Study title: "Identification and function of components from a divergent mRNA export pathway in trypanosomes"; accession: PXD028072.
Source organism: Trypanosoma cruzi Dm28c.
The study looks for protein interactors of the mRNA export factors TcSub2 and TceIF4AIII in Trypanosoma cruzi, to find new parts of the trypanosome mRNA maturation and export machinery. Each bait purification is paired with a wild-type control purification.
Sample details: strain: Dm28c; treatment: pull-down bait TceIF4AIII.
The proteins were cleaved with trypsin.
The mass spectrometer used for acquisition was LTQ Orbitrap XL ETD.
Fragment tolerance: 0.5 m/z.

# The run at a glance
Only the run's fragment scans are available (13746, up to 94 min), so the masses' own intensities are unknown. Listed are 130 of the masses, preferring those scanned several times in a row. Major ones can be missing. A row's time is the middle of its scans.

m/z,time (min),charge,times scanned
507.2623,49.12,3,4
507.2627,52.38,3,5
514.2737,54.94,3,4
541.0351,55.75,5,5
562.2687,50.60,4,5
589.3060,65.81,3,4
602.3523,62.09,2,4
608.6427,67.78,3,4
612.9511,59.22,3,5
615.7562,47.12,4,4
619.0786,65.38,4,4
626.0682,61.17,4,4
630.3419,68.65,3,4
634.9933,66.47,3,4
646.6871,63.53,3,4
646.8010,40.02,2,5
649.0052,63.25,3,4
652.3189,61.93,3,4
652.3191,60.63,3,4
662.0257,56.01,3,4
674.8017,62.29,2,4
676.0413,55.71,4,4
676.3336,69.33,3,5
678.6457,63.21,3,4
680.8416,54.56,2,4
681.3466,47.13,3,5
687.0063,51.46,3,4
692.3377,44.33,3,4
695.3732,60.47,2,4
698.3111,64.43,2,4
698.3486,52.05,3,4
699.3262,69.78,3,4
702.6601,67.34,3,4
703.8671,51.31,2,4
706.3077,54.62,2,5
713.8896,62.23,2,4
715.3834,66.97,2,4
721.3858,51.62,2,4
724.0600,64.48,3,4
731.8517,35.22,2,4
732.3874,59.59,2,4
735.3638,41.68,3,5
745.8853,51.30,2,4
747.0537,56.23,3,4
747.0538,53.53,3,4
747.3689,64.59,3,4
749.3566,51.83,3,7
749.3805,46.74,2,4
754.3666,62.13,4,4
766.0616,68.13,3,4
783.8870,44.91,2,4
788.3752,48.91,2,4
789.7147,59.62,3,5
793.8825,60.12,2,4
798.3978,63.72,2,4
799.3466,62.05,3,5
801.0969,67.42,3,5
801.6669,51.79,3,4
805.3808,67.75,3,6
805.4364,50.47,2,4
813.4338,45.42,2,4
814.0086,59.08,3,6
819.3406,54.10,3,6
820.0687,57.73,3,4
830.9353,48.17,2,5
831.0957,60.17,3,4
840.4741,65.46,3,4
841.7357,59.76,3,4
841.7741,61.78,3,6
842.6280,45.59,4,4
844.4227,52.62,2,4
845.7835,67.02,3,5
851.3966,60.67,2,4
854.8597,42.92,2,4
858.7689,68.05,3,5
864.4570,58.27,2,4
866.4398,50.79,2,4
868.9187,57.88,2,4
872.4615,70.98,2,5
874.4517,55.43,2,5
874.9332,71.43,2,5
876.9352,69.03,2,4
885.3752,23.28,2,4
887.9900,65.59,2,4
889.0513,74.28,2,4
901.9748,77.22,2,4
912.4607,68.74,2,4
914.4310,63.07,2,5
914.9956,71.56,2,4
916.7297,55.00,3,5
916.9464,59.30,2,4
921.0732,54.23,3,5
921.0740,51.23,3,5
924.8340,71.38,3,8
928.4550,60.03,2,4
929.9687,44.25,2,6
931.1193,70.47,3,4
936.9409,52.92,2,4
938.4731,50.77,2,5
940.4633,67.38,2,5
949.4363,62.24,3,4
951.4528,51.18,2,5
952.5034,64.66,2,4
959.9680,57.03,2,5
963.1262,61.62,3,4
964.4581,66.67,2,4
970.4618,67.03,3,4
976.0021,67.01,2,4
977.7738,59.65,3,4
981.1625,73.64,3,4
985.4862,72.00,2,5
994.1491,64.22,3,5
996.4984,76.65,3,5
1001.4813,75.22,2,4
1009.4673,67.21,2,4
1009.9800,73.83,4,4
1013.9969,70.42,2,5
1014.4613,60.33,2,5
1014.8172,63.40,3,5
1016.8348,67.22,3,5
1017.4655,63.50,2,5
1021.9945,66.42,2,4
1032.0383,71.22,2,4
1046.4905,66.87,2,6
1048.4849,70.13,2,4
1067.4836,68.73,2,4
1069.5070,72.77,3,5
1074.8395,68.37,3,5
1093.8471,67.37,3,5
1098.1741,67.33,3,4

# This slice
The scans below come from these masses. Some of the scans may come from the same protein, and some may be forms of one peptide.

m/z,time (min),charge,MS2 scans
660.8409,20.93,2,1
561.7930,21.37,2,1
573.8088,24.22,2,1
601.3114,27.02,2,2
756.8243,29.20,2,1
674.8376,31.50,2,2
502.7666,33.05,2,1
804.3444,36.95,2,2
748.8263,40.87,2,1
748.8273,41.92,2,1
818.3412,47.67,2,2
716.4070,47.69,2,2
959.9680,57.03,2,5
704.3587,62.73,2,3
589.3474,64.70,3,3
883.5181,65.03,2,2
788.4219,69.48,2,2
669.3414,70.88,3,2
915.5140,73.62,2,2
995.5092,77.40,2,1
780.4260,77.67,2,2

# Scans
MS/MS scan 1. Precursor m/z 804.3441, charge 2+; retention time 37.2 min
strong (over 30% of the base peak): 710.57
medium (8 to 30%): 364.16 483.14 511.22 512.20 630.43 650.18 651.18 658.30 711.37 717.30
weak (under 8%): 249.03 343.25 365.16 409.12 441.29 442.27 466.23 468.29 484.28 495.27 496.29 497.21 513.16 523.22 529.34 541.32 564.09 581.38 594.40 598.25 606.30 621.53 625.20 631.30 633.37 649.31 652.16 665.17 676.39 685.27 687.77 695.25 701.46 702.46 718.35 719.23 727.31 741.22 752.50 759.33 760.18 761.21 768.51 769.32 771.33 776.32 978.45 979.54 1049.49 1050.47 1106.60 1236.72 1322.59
Best candidate: STPSWAC(cam)C(cam)EGEPVK
Assignment confidence: 99%
Protein: Immunodominant antigen (TCDM_05424, V5AYZ2)
Fragment matches: y(3) (343.25), y(5)-H2O (511.22), y(5) (529.34), b(5)-H2O (541.32), b(6) (630.43), b(6) isotope (631.30), y(6) (658.30), y(12)++ (710.57), y(8) (978.45), y(8) isotope (979.54), y(9) (1049.49), y(11) (1322.59)

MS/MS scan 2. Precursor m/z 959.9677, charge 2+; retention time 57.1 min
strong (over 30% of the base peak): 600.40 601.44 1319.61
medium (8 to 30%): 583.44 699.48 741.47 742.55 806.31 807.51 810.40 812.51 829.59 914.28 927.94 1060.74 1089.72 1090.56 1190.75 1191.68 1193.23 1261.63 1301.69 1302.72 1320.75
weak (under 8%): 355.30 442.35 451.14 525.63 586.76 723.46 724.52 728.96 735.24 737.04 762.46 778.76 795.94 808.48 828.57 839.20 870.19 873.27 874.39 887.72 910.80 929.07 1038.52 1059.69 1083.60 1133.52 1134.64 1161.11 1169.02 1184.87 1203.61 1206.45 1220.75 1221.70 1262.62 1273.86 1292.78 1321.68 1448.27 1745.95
Best candidate: VWSVDAATFNEVPEAQR
Assignment confidence: 99%
Protein: Immunodominant antigen (TCDM_05424, V5AYZ2)
Fragment matches: b(3)-H2O (355.30), y(5)-NH3 (583.44), y(5) (600.40), y(5) isotope (601.44), y(6) (699.48), y(13)++ (724.52), y(7)-H2O (810.40), b(8)-H2O (812.51), y(7) (828.57), y(16)++ (910.80), y(9) (1089.72), y(9) isotope (1090.56), y(10) (1190.75), y(10) isotope (1191.68), b(11)-NH3 (1203.61), b(11) (1220.75), b(11) isotope (1221.70), y(11) (1261.63), y(11) isotope (1262.62), b(12)-H2O (1301.69), b(12)-NH3 (1302.72), b(12) (1319.61), b(12) isotope (1320.75)

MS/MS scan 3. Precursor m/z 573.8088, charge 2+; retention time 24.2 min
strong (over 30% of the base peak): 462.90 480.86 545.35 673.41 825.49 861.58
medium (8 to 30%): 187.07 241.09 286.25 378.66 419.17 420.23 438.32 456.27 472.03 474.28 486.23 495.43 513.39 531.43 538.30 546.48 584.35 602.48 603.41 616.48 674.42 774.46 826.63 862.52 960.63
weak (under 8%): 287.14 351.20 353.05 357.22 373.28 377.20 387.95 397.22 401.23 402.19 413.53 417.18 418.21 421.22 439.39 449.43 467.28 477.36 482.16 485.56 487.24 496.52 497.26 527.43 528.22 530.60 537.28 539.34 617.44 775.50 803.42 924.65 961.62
Best candidate: SVVSTGAPATTR
Assignment confidence: 99%
Protein: Immunodominant antigen (TCDM_05424, V5AYZ2)
Fragment matches: b(2) (187.07), b(3) (286.25), b(4) (373.28), y(3) (377.20), y(8)++ (387.95), b(5)-H2O (456.27), y(10)-H2O++ (472.03), b(5) (474.28), y(10)++ (480.86), b(6)-H2O (513.39), y(5)-H2O (527.43), b(6) (531.43), y(5) (545.35), y(5) isotope (546.48), b(7)-H2O (584.35), b(7) (602.48), y(6) (616.48), y(6) isotope (617.44), y(7) (673.41), y(7) isotope (674.42), y(8) (774.46), y(8) isotope (775.50), y(9) (861.58), y(9) isotope (862.52), y(10) (960.63), y(10) isotope (961.62)

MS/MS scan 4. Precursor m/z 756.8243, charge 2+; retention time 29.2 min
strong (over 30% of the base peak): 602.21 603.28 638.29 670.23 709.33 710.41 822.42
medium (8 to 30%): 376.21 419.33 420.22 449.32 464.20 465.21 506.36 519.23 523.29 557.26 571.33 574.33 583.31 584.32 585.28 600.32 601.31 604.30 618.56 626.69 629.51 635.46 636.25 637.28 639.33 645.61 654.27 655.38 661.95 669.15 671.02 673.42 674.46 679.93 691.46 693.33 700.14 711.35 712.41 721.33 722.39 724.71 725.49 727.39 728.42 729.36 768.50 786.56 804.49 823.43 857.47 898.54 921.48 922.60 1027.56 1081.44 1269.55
Best candidate: TADGSC(cam)VLADM(ox)SNR
Assignment confidence: 99%
Protein: Immunodominant antigen (TCDM_05424, V5AYZ2)
Fragment matches: y(3) (376.21), y(4) (523.29), b(6)-H2O (574.33), y(5) (638.29), y(5) isotope (639.33), y(6) (709.33), y(6) isotope (710.41), b(8) (804.49), y(7) (822.42), y(7) isotope (823.43), b(9)-H2O (857.47), y(8) (921.48), y(8) isotope (922.60), y(9) (1081.44)

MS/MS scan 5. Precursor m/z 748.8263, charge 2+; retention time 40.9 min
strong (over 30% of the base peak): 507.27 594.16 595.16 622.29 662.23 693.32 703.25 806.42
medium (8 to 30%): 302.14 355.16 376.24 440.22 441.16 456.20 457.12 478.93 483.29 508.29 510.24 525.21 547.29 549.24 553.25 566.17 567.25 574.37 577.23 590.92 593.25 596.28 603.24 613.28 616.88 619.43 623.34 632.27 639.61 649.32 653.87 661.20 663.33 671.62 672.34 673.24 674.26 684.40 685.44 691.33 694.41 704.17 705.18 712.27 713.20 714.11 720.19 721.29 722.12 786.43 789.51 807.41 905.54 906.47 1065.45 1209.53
Compared with scan 4, this peptide measures about 16.00 Da lighter. The peaks in common include that scan's y(3). Moved by the same mass: that scan's y(4) to 507.27, y(5) to 622.29, y(6) to 693.32, y(7) to 806.42, y(8) to 905.54.
Best candidate: TADGSC(cam)VLADMSNR
Assignment confidence: 99%
Protein: Immunodominant antigen (TCDM_05424, V5AYZ2)
Fragment matches: y(3) (376.24), y(4) (507.27), y(5) (622.29), y(5) isotope (623.34), b(7)-H2O (673.24), b(7) (691.33), y(6) (693.32), y(6) isotope (694.41), b(8)-H2O (786.43), y(7) (806.42), y(7) isotope (807.41), y(8) (905.54), y(8) isotope (906.47), y(9) (1065.45), y(11) (1209.53)

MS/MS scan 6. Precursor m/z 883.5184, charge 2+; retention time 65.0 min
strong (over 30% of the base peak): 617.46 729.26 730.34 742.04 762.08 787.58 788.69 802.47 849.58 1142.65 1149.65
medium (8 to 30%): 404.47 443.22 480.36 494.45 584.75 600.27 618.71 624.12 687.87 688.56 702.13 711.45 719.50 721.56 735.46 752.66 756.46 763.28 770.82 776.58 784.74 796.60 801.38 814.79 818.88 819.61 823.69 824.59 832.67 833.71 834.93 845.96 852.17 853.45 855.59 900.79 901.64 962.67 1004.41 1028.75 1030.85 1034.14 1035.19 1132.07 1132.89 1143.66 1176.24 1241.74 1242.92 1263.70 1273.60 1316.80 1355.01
Best candidate: IIANLVNQLGINVTQR
Assignment confidence: 99%
Protein: Immunodominant antigen (TCDM_05424, V5AYZ2)
Fragment matches: y(3) (404.47), y(5) (617.46), b(7)-NH3 (721.56), y(6) (730.34), y(14)++ (770.82), y(7) (787.58), y(7) isotope (788.69), b(8)-NH3 (849.58), y(8) (900.79), b(9)-NH3 (962.67), y(9) (1028.75), y(10) (1142.65), y(10) isotope (1143.66), b(11) (1149.65), y(11) (1241.74), b(12) (1263.70), y(12) (1355.01)

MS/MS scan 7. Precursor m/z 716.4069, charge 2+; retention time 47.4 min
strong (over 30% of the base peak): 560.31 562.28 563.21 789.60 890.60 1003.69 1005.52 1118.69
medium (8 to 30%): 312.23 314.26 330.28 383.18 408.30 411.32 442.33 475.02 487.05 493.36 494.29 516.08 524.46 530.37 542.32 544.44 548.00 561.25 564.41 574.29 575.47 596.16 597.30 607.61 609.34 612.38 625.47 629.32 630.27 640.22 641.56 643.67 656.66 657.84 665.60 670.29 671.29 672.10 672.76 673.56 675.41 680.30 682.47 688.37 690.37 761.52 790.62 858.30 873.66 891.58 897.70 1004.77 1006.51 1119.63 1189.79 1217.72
Best candidate: LESVITNTSQVLK
Assignment confidence: 99%
Protein: Immunodominant antigen (TCDM_05424, V5AYZ2)
Fragment matches: b(3)-H2O (312.23), b(3) (330.28), b(4)-H2O (411.32), b(5)-H2O (524.46), b(5) (542.32), y(5) (574.29), b(6)-H2O (625.47), y(6) (675.41), y(7) (789.60), y(7) isotope (790.62), y(8) (890.60), y(8) isotope (891.58), y(9) (1003.69), y(9) isotope (1004.77), y(11) (1189.79)

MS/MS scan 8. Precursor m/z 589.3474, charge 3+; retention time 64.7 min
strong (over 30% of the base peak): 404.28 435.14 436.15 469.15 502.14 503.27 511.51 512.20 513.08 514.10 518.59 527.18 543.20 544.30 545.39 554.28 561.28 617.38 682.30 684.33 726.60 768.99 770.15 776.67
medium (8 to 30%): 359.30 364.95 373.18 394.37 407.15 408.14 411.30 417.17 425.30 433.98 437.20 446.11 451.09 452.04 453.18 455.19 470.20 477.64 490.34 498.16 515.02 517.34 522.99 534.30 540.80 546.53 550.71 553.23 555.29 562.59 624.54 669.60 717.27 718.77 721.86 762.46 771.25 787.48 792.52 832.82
Same neutral mass as scan 6, at another charge and at about the same time. Recurring here: that scan's y(3), y(5) and y(7).
Best candidate: IIANLVNQLGINVTQR
Assignment confidence: 99%
Protein: Immunodominant antigen (TCDM_05424, V5AYZ2)
Fragment matches: b(4)-H2O or y(7)++ (394.37), y(3) (404.28), b(8)++ (433.98), y(8)++ (451.09), b(9)++ (490.34), y(4) (503.27), y(5) (617.38), b(6) (624.54), b(13)++ (682.30), y(7) (787.48)

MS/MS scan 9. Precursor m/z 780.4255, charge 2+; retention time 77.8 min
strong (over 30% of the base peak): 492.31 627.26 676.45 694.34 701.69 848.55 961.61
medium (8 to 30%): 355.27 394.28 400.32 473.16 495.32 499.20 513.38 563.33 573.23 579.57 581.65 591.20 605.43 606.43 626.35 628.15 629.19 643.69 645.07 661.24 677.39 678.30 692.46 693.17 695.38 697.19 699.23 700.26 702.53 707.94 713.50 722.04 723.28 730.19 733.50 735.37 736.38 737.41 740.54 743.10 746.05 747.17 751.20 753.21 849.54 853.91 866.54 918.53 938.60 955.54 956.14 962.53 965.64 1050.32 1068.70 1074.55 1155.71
Best candidate: SAPETILATALSMVR
Assignment confidence: 98%
Protein: Immunodominant antigen (TCDM_05424, V5AYZ2)
Fragment matches: y(4) (492.31), y(5) (605.43), y(6) (676.45), b(7)-H2O (694.34), y(13)++ (701.69), y(8) (848.55), b(9)-H2O (866.54), b(10) (955.54), y(9) (961.61), y(9) isotope (962.53), b(11) (1068.70), y(10) (1074.55), b(12) (1155.71)

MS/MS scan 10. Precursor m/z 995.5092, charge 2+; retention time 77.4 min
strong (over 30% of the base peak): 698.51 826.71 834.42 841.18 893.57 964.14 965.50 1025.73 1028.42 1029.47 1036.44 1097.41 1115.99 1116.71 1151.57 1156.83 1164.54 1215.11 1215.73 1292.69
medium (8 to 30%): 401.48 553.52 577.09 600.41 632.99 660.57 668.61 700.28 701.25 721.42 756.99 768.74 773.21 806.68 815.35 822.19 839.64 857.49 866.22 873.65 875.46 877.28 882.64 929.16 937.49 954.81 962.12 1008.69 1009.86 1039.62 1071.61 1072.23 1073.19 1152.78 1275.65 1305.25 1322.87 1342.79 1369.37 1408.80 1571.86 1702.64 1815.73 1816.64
Best candidate: (pyro)-QGLEYM(ox)LMAQQPSLLLR
Assignment confidence: 99%
Protein: Immunodominant antigen (TCDM_05424, V5AYZ2)
Fragment matches: y(3) (401.48), y(6) (698.51), b(6) (721.42), y(7) (826.71), b(7) (834.42), y(8) (954.81), b(8) (965.50), y(9)-NH3 (1008.69), y(9) (1025.73), b(9) (1036.44), y(10) (1156.83), b(10) (1164.54), b(11)-NH3 (1275.65), b(11) (1292.69), b(14)-H2O (1571.86)

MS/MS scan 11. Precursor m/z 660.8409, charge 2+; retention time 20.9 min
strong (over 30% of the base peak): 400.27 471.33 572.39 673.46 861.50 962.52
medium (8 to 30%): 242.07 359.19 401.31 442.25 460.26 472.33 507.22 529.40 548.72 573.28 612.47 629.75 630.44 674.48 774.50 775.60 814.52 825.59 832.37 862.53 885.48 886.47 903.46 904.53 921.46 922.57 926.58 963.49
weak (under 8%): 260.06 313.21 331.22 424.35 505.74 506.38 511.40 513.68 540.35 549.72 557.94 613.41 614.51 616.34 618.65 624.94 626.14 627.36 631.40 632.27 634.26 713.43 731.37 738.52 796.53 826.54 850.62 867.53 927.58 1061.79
Best candidate: STAVTSTTTAPQR
Assignment confidence: 99%
Protein: Immunodominant antigen (TCDM_05424, V5AYZ2)
Fragment matches: b(3)-H2O (242.07), b(3) (260.06), a(4) (331.22), b(4) (359.19), y(3) (400.27), y(3) isotope (401.31), b(5)-H2O (442.25), b(5) (460.26), y(4) (471.33), y(4) isotope (472.33), b(6)-H2O (529.40), y(5) (572.39), y(5) isotope (573.28), b(7)-H2O (630.44), y(6) (673.46), y(6) isotope (674.48), b(8)-H2O (731.37), y(7) (774.50), y(7) isotope (775.60), b(9)-H2O (832.37), y(8) (861.50), y(8) isotope (862.53), b(10)-H2O (903.46), b(10)-H2O isotope (904.53), b(10) (921.46), b(10) isotope (922.57), y(9) (962.52), y(9) isotope (963.49)

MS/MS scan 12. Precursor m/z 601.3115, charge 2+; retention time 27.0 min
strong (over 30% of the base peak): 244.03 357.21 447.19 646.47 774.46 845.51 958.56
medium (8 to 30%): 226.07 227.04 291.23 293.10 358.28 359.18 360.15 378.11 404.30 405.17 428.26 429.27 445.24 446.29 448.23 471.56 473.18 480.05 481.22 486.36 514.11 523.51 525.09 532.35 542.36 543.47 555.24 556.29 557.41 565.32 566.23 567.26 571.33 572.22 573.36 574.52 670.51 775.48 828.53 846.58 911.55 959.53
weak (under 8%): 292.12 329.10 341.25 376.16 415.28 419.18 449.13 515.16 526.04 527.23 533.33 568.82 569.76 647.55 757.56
Best candidate: DQIAQNGALGSK
Assignment confidence: 50%
Next best: DQLAQNGALGSK, 50%
Protein: Immunodominant antigen (TCDM_05424, V5AYZ2)
Fragment matches, taking the likeliest candidate: b(2)-H2O (226.07), b(2) (244.03), y(3) (291.23), a(3) (329.10), b(3) (357.21), b(3) isotope (358.28), y(4) (404.30), b(4) (428.26), y(10)++ (480.05), y(6) (532.35), y(6) isotope (533.33), b(5) (556.29), y(7) (646.47), y(7) isotope (647.55), b(6) (670.51), y(8)-NH3 (757.56), y(8) (774.46), y(8) isotope (775.48), y(9) (845.51), y(9) isotope (846.58), b(9) (911.55), y(10) (958.56), y(10) isotope (959.53)

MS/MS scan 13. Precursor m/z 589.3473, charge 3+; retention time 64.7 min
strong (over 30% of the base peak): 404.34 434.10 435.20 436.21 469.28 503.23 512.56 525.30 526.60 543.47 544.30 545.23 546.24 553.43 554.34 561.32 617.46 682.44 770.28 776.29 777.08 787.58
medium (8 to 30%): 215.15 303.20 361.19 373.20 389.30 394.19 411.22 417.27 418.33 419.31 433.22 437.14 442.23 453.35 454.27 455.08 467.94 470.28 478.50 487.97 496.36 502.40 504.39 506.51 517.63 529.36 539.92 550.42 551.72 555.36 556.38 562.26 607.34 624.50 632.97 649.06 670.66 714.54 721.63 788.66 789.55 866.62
Same precursor as scan 8 and at about the same time. Shared peaks include scan 8's b(6), b(8)++, y(3), y(5) and y(7).
Best candidate: IIANLVNQLGINVTQR
Assignment confidence: 99%
Protein: Immunodominant antigen (TCDM_05424, V5AYZ2)
Fragment matches: y(2) (303.20), y(3) (404.34), b(8)++ (434.10), b(5) (525.30), y(5) (617.46), b(6) (624.50), y(7) (787.58), y(7) isotope (788.66), b(8) (866.62)

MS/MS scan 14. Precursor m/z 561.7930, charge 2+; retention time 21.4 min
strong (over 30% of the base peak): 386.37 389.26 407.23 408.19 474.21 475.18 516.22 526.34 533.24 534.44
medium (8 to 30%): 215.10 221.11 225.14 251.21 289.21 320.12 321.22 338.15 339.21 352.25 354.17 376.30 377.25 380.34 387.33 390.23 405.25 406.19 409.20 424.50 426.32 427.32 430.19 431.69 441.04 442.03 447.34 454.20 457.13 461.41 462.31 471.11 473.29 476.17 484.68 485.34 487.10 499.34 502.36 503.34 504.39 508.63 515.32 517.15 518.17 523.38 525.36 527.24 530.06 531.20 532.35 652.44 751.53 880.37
Best candidate: EIEVEHPAAK
Assignment confidence: 90%
Protein: CCT-theta (TCDM_05987, V5BD32)
Fragment matches: a(2) (215.10), b(2)-H2O (225.14), y(3) (289.21), b(3)-H2O (354.17), y(4) (386.37), y(8)++ (441.04), y(5) (523.38), y(6) (652.44), y(7) (751.53), y(8) (880.37)

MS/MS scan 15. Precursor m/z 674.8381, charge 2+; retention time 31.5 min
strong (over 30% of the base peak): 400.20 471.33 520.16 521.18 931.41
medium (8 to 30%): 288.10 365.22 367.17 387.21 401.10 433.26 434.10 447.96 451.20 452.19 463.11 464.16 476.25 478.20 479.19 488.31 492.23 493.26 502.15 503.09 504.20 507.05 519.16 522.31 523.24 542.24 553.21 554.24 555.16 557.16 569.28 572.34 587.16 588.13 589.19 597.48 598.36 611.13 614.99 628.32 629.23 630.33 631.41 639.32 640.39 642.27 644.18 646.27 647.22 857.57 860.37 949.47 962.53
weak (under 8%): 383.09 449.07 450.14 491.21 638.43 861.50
Against scan 11, the neutral mass is about 27.99 Da heavier. The peaks in common include scan 11's y(3), y(4), y(5) and y(9). Shifted by that mass: scan 11's b(3) to 288.10, b(4) to 387.21, b(5) to 488.31, b(10) to 949.47.
Best candidate: (fo)-STAVTSTTTAPQR
Assignment confidence: 55%
Next best: ST(fo)AVTSTTTAPQR, 20%; S(fo)TAVTSTTTAPQR, 10%
Protein: Immunodominant antigen (TCDM_05424, V5AYZ2)
Fragment matches, taking the likeliest candidate: b(3) (288.10), y(3)-NH3 (383.09), b(4) (387.21), y(3) (400.20), y(3) isotope (401.10), y(4) (471.33), b(5) (488.31), y(5) (572.34), b(9)-H2O (860.37), b(10)-H2O (931.41), b(10) (949.47), y(9) (962.53)

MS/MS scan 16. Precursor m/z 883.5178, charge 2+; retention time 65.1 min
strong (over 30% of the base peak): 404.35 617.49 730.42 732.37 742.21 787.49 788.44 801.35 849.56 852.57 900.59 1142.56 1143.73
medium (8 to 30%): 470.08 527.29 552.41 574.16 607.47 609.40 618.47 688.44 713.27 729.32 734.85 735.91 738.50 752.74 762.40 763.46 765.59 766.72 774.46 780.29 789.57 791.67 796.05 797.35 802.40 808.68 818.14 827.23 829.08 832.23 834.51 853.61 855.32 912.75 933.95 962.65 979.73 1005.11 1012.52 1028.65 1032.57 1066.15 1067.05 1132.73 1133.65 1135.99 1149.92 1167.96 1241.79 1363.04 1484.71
The same neutral mass as scan 8, at another charge and at about the same time. The peaks in common include scan 8's y(3), y(5) and y(7).
Best candidate: IIANLVNQLGINVTQR
Assignment confidence: 99%
Protein: Immunodominant antigen (TCDM_05424, V5AYZ2)
Fragment matches: y(3) (404.35), b(6)-NH3 (607.47), y(5) (617.49), y(5) isotope (618.47), y(6) (730.42), b(7) (738.50), y(7) (787.49), y(7) isotope (788.44), y(15)++ (827.23), b(8)-NH3 (849.56), y(8) (900.59), b(9)-NH3 (962.65), b(9) (979.73), y(9) (1028.65), b(11)-NH3 (1132.73), b(11)-NH3 isotope (1133.65), y(10) (1142.56), y(10) isotope (1143.73), b(11) (1149.92), y(11) (1241.79), b(13) (1363.04)

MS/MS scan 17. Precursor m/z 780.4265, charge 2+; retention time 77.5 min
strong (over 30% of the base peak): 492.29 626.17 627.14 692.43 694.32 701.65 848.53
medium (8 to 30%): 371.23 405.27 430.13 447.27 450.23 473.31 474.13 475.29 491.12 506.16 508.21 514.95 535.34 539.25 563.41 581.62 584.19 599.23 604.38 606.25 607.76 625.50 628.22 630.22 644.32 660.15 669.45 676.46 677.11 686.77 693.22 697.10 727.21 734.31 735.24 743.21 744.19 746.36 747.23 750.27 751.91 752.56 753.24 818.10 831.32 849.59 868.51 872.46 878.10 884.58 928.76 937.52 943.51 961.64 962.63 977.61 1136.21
Same precursor as scan 9 and at about the same time. Recurring here: scan 9's y(4), y(6), y(8), y(9) and y(13)++.
Best candidate: SAPETILATALSMVR
Assignment confidence: 90%
Protein: Immunodominant antigen (TCDM_05424, V5AYZ2)
Fragment matches: y(3) (405.27), y(4)-NH3 (475.29), y(4) (492.29), b(6) (599.23), y(6) (676.46), y(13)-H2O++ (692.43), b(7)-H2O (694.32), y(13)++ (701.65), y(8) (848.53), y(8) isotope (849.59), b(9) (884.58), b(10)-H2O (937.52), y(9) (961.64)

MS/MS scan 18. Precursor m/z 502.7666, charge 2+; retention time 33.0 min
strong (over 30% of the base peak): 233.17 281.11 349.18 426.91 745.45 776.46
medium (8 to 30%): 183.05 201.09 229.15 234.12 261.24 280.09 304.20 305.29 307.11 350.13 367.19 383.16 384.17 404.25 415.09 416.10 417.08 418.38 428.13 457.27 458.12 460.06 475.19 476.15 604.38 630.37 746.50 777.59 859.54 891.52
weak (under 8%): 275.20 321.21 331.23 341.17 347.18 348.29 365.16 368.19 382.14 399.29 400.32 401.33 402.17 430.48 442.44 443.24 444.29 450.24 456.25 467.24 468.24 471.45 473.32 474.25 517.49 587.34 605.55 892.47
Best candidate: LDGDSVLASK
Assignment confidence: 99%
Protein: CCT-theta (TCDM_05987, V5BD32)
Fragment matches: a(2) (201.09), b(2) (229.15), y(3) (305.29), b(4)-H2O (383.16), y(4) (418.38), y(5) (517.49), b(6) (587.34), y(6) (604.38), y(6) isotope (605.55), y(8) (776.46), y(8) isotope (777.59), y(9) (891.52), y(9) isotope (892.47)

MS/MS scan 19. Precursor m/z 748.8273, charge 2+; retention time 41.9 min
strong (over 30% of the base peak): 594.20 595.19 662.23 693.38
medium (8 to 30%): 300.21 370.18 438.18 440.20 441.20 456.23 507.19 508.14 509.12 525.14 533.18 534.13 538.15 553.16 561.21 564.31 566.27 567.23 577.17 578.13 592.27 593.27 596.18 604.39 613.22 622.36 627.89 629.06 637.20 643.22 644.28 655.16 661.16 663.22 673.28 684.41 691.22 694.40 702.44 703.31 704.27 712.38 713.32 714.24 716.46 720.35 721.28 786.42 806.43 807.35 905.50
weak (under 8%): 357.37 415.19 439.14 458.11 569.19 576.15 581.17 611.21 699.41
The same precursor as scan 5. Recurring here: scan 5's b(7), y(4), y(5), y(6), y(7) and y(8).
Best candidate: TADGSC(cam)VLADMSNR
Assignment confidence: 99%
Protein: Immunodominant antigen (TCDM_05424, V5AYZ2)
Fragment matches: b(5)-NH3 (415.19), y(4) (507.19), a(6) (564.31), b(6) (592.27), y(5) (622.36), b(7)-H2O (673.28), b(7) (691.22), y(6) (693.38), y(6) isotope (694.40), b(8)-H2O (786.42), y(7) (806.43), y(7) isotope (807.35), y(8) (905.50)

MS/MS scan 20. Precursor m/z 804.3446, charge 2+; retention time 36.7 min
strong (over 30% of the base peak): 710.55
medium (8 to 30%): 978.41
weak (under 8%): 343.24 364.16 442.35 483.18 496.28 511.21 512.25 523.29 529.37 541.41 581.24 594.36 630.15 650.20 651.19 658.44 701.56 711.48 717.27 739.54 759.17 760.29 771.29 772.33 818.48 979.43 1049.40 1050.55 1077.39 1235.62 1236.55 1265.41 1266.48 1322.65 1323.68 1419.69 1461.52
The same precursor as scan 1 and at about the same time. Recurring here: that scan's b(6), y(3), y(6), y(8), y(9) and y(12)++.
Best candidate: STPSWAC(cam)C(cam)EGEPVK
Assignment confidence: 99%
Protein: Immunodominant antigen (TCDM_05424, V5AYZ2)
Fragment matches: y(3) (343.24), y(5)-H2O (511.21), b(6) (630.15), y(6) (658.44), y(12)++ (710.55), y(8) (978.41), y(8) isotope (979.43), y(9) (1049.40), y(9) isotope (1050.55), y(10) (1235.62), y(10) isotope (1236.55), b(11) (1265.41), b(11) isotope (1266.48)

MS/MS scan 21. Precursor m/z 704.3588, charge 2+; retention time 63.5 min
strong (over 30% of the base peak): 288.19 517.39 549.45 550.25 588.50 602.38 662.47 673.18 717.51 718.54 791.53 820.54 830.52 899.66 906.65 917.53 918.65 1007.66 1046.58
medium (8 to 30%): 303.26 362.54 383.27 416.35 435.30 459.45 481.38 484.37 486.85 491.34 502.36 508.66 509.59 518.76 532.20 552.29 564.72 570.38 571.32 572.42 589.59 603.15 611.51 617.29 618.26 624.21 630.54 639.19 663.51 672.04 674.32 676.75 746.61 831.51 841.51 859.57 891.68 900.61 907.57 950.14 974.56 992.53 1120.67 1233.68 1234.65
Best candidate: FDVESLEATLQR
Assignment confidence: 99%
Protein: Immunodominant antigen (TCDM_05424, V5AYZ2)
Fragment matches: y(2) (303.26), y(3) (416.35), y(8)++ (459.45), b(4) (491.34), y(4) (517.39), y(5)-H2O (570.38), y(5) (588.50), y(5) isotope (589.59), y(6) (717.51), y(6) isotope (718.54), b(7) (820.54), y(7) (830.52), y(7) isotope (831.51), y(8) (917.53), y(8) isotope (918.65), b(9)-H2O (974.56), b(9) (992.53), y(9) (1046.58), b(11) (1233.68), b(11) isotope (1234.65)

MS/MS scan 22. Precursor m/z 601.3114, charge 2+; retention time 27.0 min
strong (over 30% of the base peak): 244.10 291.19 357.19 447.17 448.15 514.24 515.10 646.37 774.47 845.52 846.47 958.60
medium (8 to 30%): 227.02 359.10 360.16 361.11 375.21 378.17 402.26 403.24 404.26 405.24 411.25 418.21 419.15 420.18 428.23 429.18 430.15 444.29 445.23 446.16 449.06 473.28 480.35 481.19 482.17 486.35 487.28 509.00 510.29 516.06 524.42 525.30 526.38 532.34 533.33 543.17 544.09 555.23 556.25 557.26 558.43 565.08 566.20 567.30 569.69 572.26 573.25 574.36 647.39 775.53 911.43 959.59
Best candidate: DQIAQNGALGSK
Assignment confidence: 50%
Next best: DQLAQNGALGSK, 50%
Protein: Immunodominant antigen (TCDM_05424, V5AYZ2)
Fragment matches, taking the likeliest candidate: b(2)-NH3 (227.02), b(2) (244.10), y(3) (291.19), b(3) (357.19), y(4) (404.26), b(4)-NH3 (411.25), b(4) (428.23), y(6) (532.34), b(5) (556.25), y(7) (646.37), y(7) isotope (647.39), y(8) (774.47), y(8) isotope (775.53), y(9) (845.52), y(9) isotope (846.47), b(9) (911.43), y(10) (958.60), y(10) isotope (959.59)

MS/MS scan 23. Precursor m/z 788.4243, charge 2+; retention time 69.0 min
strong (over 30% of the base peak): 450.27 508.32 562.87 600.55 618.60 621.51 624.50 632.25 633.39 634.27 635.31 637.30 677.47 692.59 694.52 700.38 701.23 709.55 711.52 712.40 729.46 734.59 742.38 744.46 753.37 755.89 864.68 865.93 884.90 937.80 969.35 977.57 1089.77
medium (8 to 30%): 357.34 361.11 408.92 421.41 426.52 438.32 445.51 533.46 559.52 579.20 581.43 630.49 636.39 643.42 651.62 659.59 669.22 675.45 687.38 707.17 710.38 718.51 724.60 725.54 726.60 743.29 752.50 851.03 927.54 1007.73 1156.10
Against scan 17, the neutral mass is about 16.00 Da heavier. Shifted by that mass: scan 17's y(3) to 421.41, y(4) to 508.32, y(6) to 692.59, y(8) to 864.68, y(9) to 977.57.
Best candidate: SAPETILATALSM(ox)VR
Assignment confidence: 99%
Protein: Immunodominant antigen (TCDM_05424, V5AYZ2)
Fragment matches: a(4) (357.34), y(3) (421.41), y(4) (508.32), b(6)-H2O (581.43), y(5) (621.51), y(6)-NH3 (675.45), y(6) (692.59), y(13)++ (709.55), y(8) (864.68), y(9) (977.57)

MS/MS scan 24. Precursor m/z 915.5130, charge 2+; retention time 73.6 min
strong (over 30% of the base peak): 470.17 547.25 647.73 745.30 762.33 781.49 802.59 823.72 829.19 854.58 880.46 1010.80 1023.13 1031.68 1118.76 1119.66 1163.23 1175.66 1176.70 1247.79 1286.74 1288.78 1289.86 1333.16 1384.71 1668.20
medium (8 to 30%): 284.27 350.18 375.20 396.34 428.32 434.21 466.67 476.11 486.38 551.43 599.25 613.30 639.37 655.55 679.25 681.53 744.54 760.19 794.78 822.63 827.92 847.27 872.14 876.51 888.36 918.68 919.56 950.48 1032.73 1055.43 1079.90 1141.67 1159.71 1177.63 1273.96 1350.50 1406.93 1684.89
Best candidate: ELAEVLGSINGSLTSLVK
Assignment confidence: 90%
Protein: Immunodominant antigen (TCDM_05424, V5AYZ2)
Fragment matches: y(4)-H2O (428.32), y(5) (547.25), b(6) (655.55), b(8)-H2O (781.49), y(16)++ (794.78), y(9) (918.68), y(10) (1031.68), y(10) isotope (1032.73), y(11) (1118.76), y(11) isotope (1119.66), y(12) (1175.66), y(12) isotope (1176.70), y(13) (1288.78), b(14) (1384.71)

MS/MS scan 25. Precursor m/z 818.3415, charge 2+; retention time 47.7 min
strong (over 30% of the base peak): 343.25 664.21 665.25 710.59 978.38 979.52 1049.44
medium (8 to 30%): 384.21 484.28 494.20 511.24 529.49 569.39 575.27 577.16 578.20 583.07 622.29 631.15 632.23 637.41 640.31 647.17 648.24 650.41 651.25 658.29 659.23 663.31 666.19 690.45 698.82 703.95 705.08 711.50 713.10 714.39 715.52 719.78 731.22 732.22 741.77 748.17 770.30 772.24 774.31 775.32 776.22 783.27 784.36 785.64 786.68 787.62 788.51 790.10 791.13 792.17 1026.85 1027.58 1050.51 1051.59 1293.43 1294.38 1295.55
Best candidate: S(fo)TPSWAC(cam)C(cam)EGEPVK
Assignment confidence: 15%
Next best: (fo)-STPSWAC(cam)C(cam)EGEPVK, 10%; ST(fo)PSWAC(cam)C(cam)EGEPVK, 10%
Protein: Immunodominant antigen (TCDM_05424, V5AYZ2), if the peptide is right
Fragment matches, taking the likeliest candidate: y(3) (343.25), b(6)-H2O or y(6)-H2O (640.31), b(6) or y(6) (658.29), y(12)++ (710.59), y(8) (978.38), y(8) isotope (979.52), y(9) (1049.44), y(9) isotope (1050.51), b(11) (1293.43), b(11) isotope (1294.38)

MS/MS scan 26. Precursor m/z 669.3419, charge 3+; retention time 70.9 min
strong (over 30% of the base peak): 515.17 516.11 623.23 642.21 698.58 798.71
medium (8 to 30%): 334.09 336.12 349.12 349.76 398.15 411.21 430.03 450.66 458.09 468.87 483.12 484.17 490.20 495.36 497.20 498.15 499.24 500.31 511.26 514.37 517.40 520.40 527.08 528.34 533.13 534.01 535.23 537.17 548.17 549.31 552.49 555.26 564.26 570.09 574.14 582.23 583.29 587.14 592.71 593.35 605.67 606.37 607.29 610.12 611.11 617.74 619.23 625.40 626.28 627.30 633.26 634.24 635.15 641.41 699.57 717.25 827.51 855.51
Best candidate: (pyro)-QGLEYM(ox)LM(ox)AQQPSLLLR
Assignment confidence: 85%
Protein: Immunodominant antigen (TCDM_05424, V5AYZ2)
Fragment matches: b(4) (411.21), y(4) (514.37), b(5) (574.14), y(6) (698.58), y(6) isotope (699.57), y(13)++ (798.71)

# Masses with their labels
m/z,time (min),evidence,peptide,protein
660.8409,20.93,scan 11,STAVTSTTTAPQR,Immunodominant antigen (V5AYZ2)
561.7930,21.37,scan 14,EIEVEHPAAK,CCT-theta (V5BD32)
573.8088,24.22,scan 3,SVVSTGAPATTR,Immunodominant antigen (V5AYZ2)
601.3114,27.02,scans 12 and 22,DQIAQNGALGSK (I or L uncertain),Immunodominant antigen (V5AYZ2)
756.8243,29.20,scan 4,TADGSC(cam)VLADM(ox)SNR,Immunodominant antigen (V5AYZ2)
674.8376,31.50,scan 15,(fo)-STAVTSTTTAPQR (site uncertain),Immunodominant antigen (V5AYZ2)
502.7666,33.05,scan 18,LDGDSVLASK,CCT-theta (V5BD32)
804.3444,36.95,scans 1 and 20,STPSWAC(cam)C(cam)EGEPVK,Immunodominant antigen (V5AYZ2)
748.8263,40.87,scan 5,TADGSC(cam)VLADMSNR,Immunodominant antigen (V5AYZ2)
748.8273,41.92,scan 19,TADGSC(cam)VLADMSNR,Immunodominant antigen (V5AYZ2)
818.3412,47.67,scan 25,S(fo)TPSWAC(cam)C(cam)EGEPVK (only a guess),"Immunodominant antigen (V5AYZ2), if the peptide is right"
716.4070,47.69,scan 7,LESVITNTSQVLK,Immunodominant antigen (V5AYZ2)
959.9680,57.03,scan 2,VWSVDAATFNEVPEAQR,Immunodominant antigen (V5AYZ2)
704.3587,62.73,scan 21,FDVESLEATLQR,Immunodominant antigen (V5AYZ2)
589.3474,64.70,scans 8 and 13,IIANLVNQLGINVTQR,Immunodominant antigen (V5AYZ2)
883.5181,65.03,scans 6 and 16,IIANLVNQLGINVTQR,Immunodominant antigen (V5AYZ2)
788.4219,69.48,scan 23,SAPETILATALSM(ox)VR,Immunodominant antigen (V5AYZ2)
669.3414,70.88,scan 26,(pyro)-QGLEYM(ox)LM(ox)AQQPSLLLR,Immunodominant antigen (V5AYZ2)
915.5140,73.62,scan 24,ELAEVLGSINGSLTSLVK,Immunodominant antigen (V5AYZ2)
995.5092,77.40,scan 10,(pyro)-QGLEYM(ox)LMAQQPSLLLR,Immunodominant antigen (V5AYZ2)
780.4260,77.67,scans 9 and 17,SAPETILATALSMVR,Immunodominant antigen (V5AYZ2)

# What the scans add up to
- Scans 1, 2, 3, 4, 5, 6, 7, 8, 9, 10, 11, 12, 13, 15, 16, 17, 19, 20, 21, 22, 23, 24 and 26: 12 peptides of Immunodominant antigen (TCDM_05424, V5AYZ2). These scans cover residues 20-36, 168-179, 223-236, 334-347, 429-469, 559-571, 700-717, 775-789, 795-811 and 870-881 of its 915 residues. Scan 25 may belong here too.
- Scans 14 and 18: 2 peptides of CCT-theta (TCDM_05987, V5BD32). These scans cover residues 69-78 and 202-211 of its 537 residues.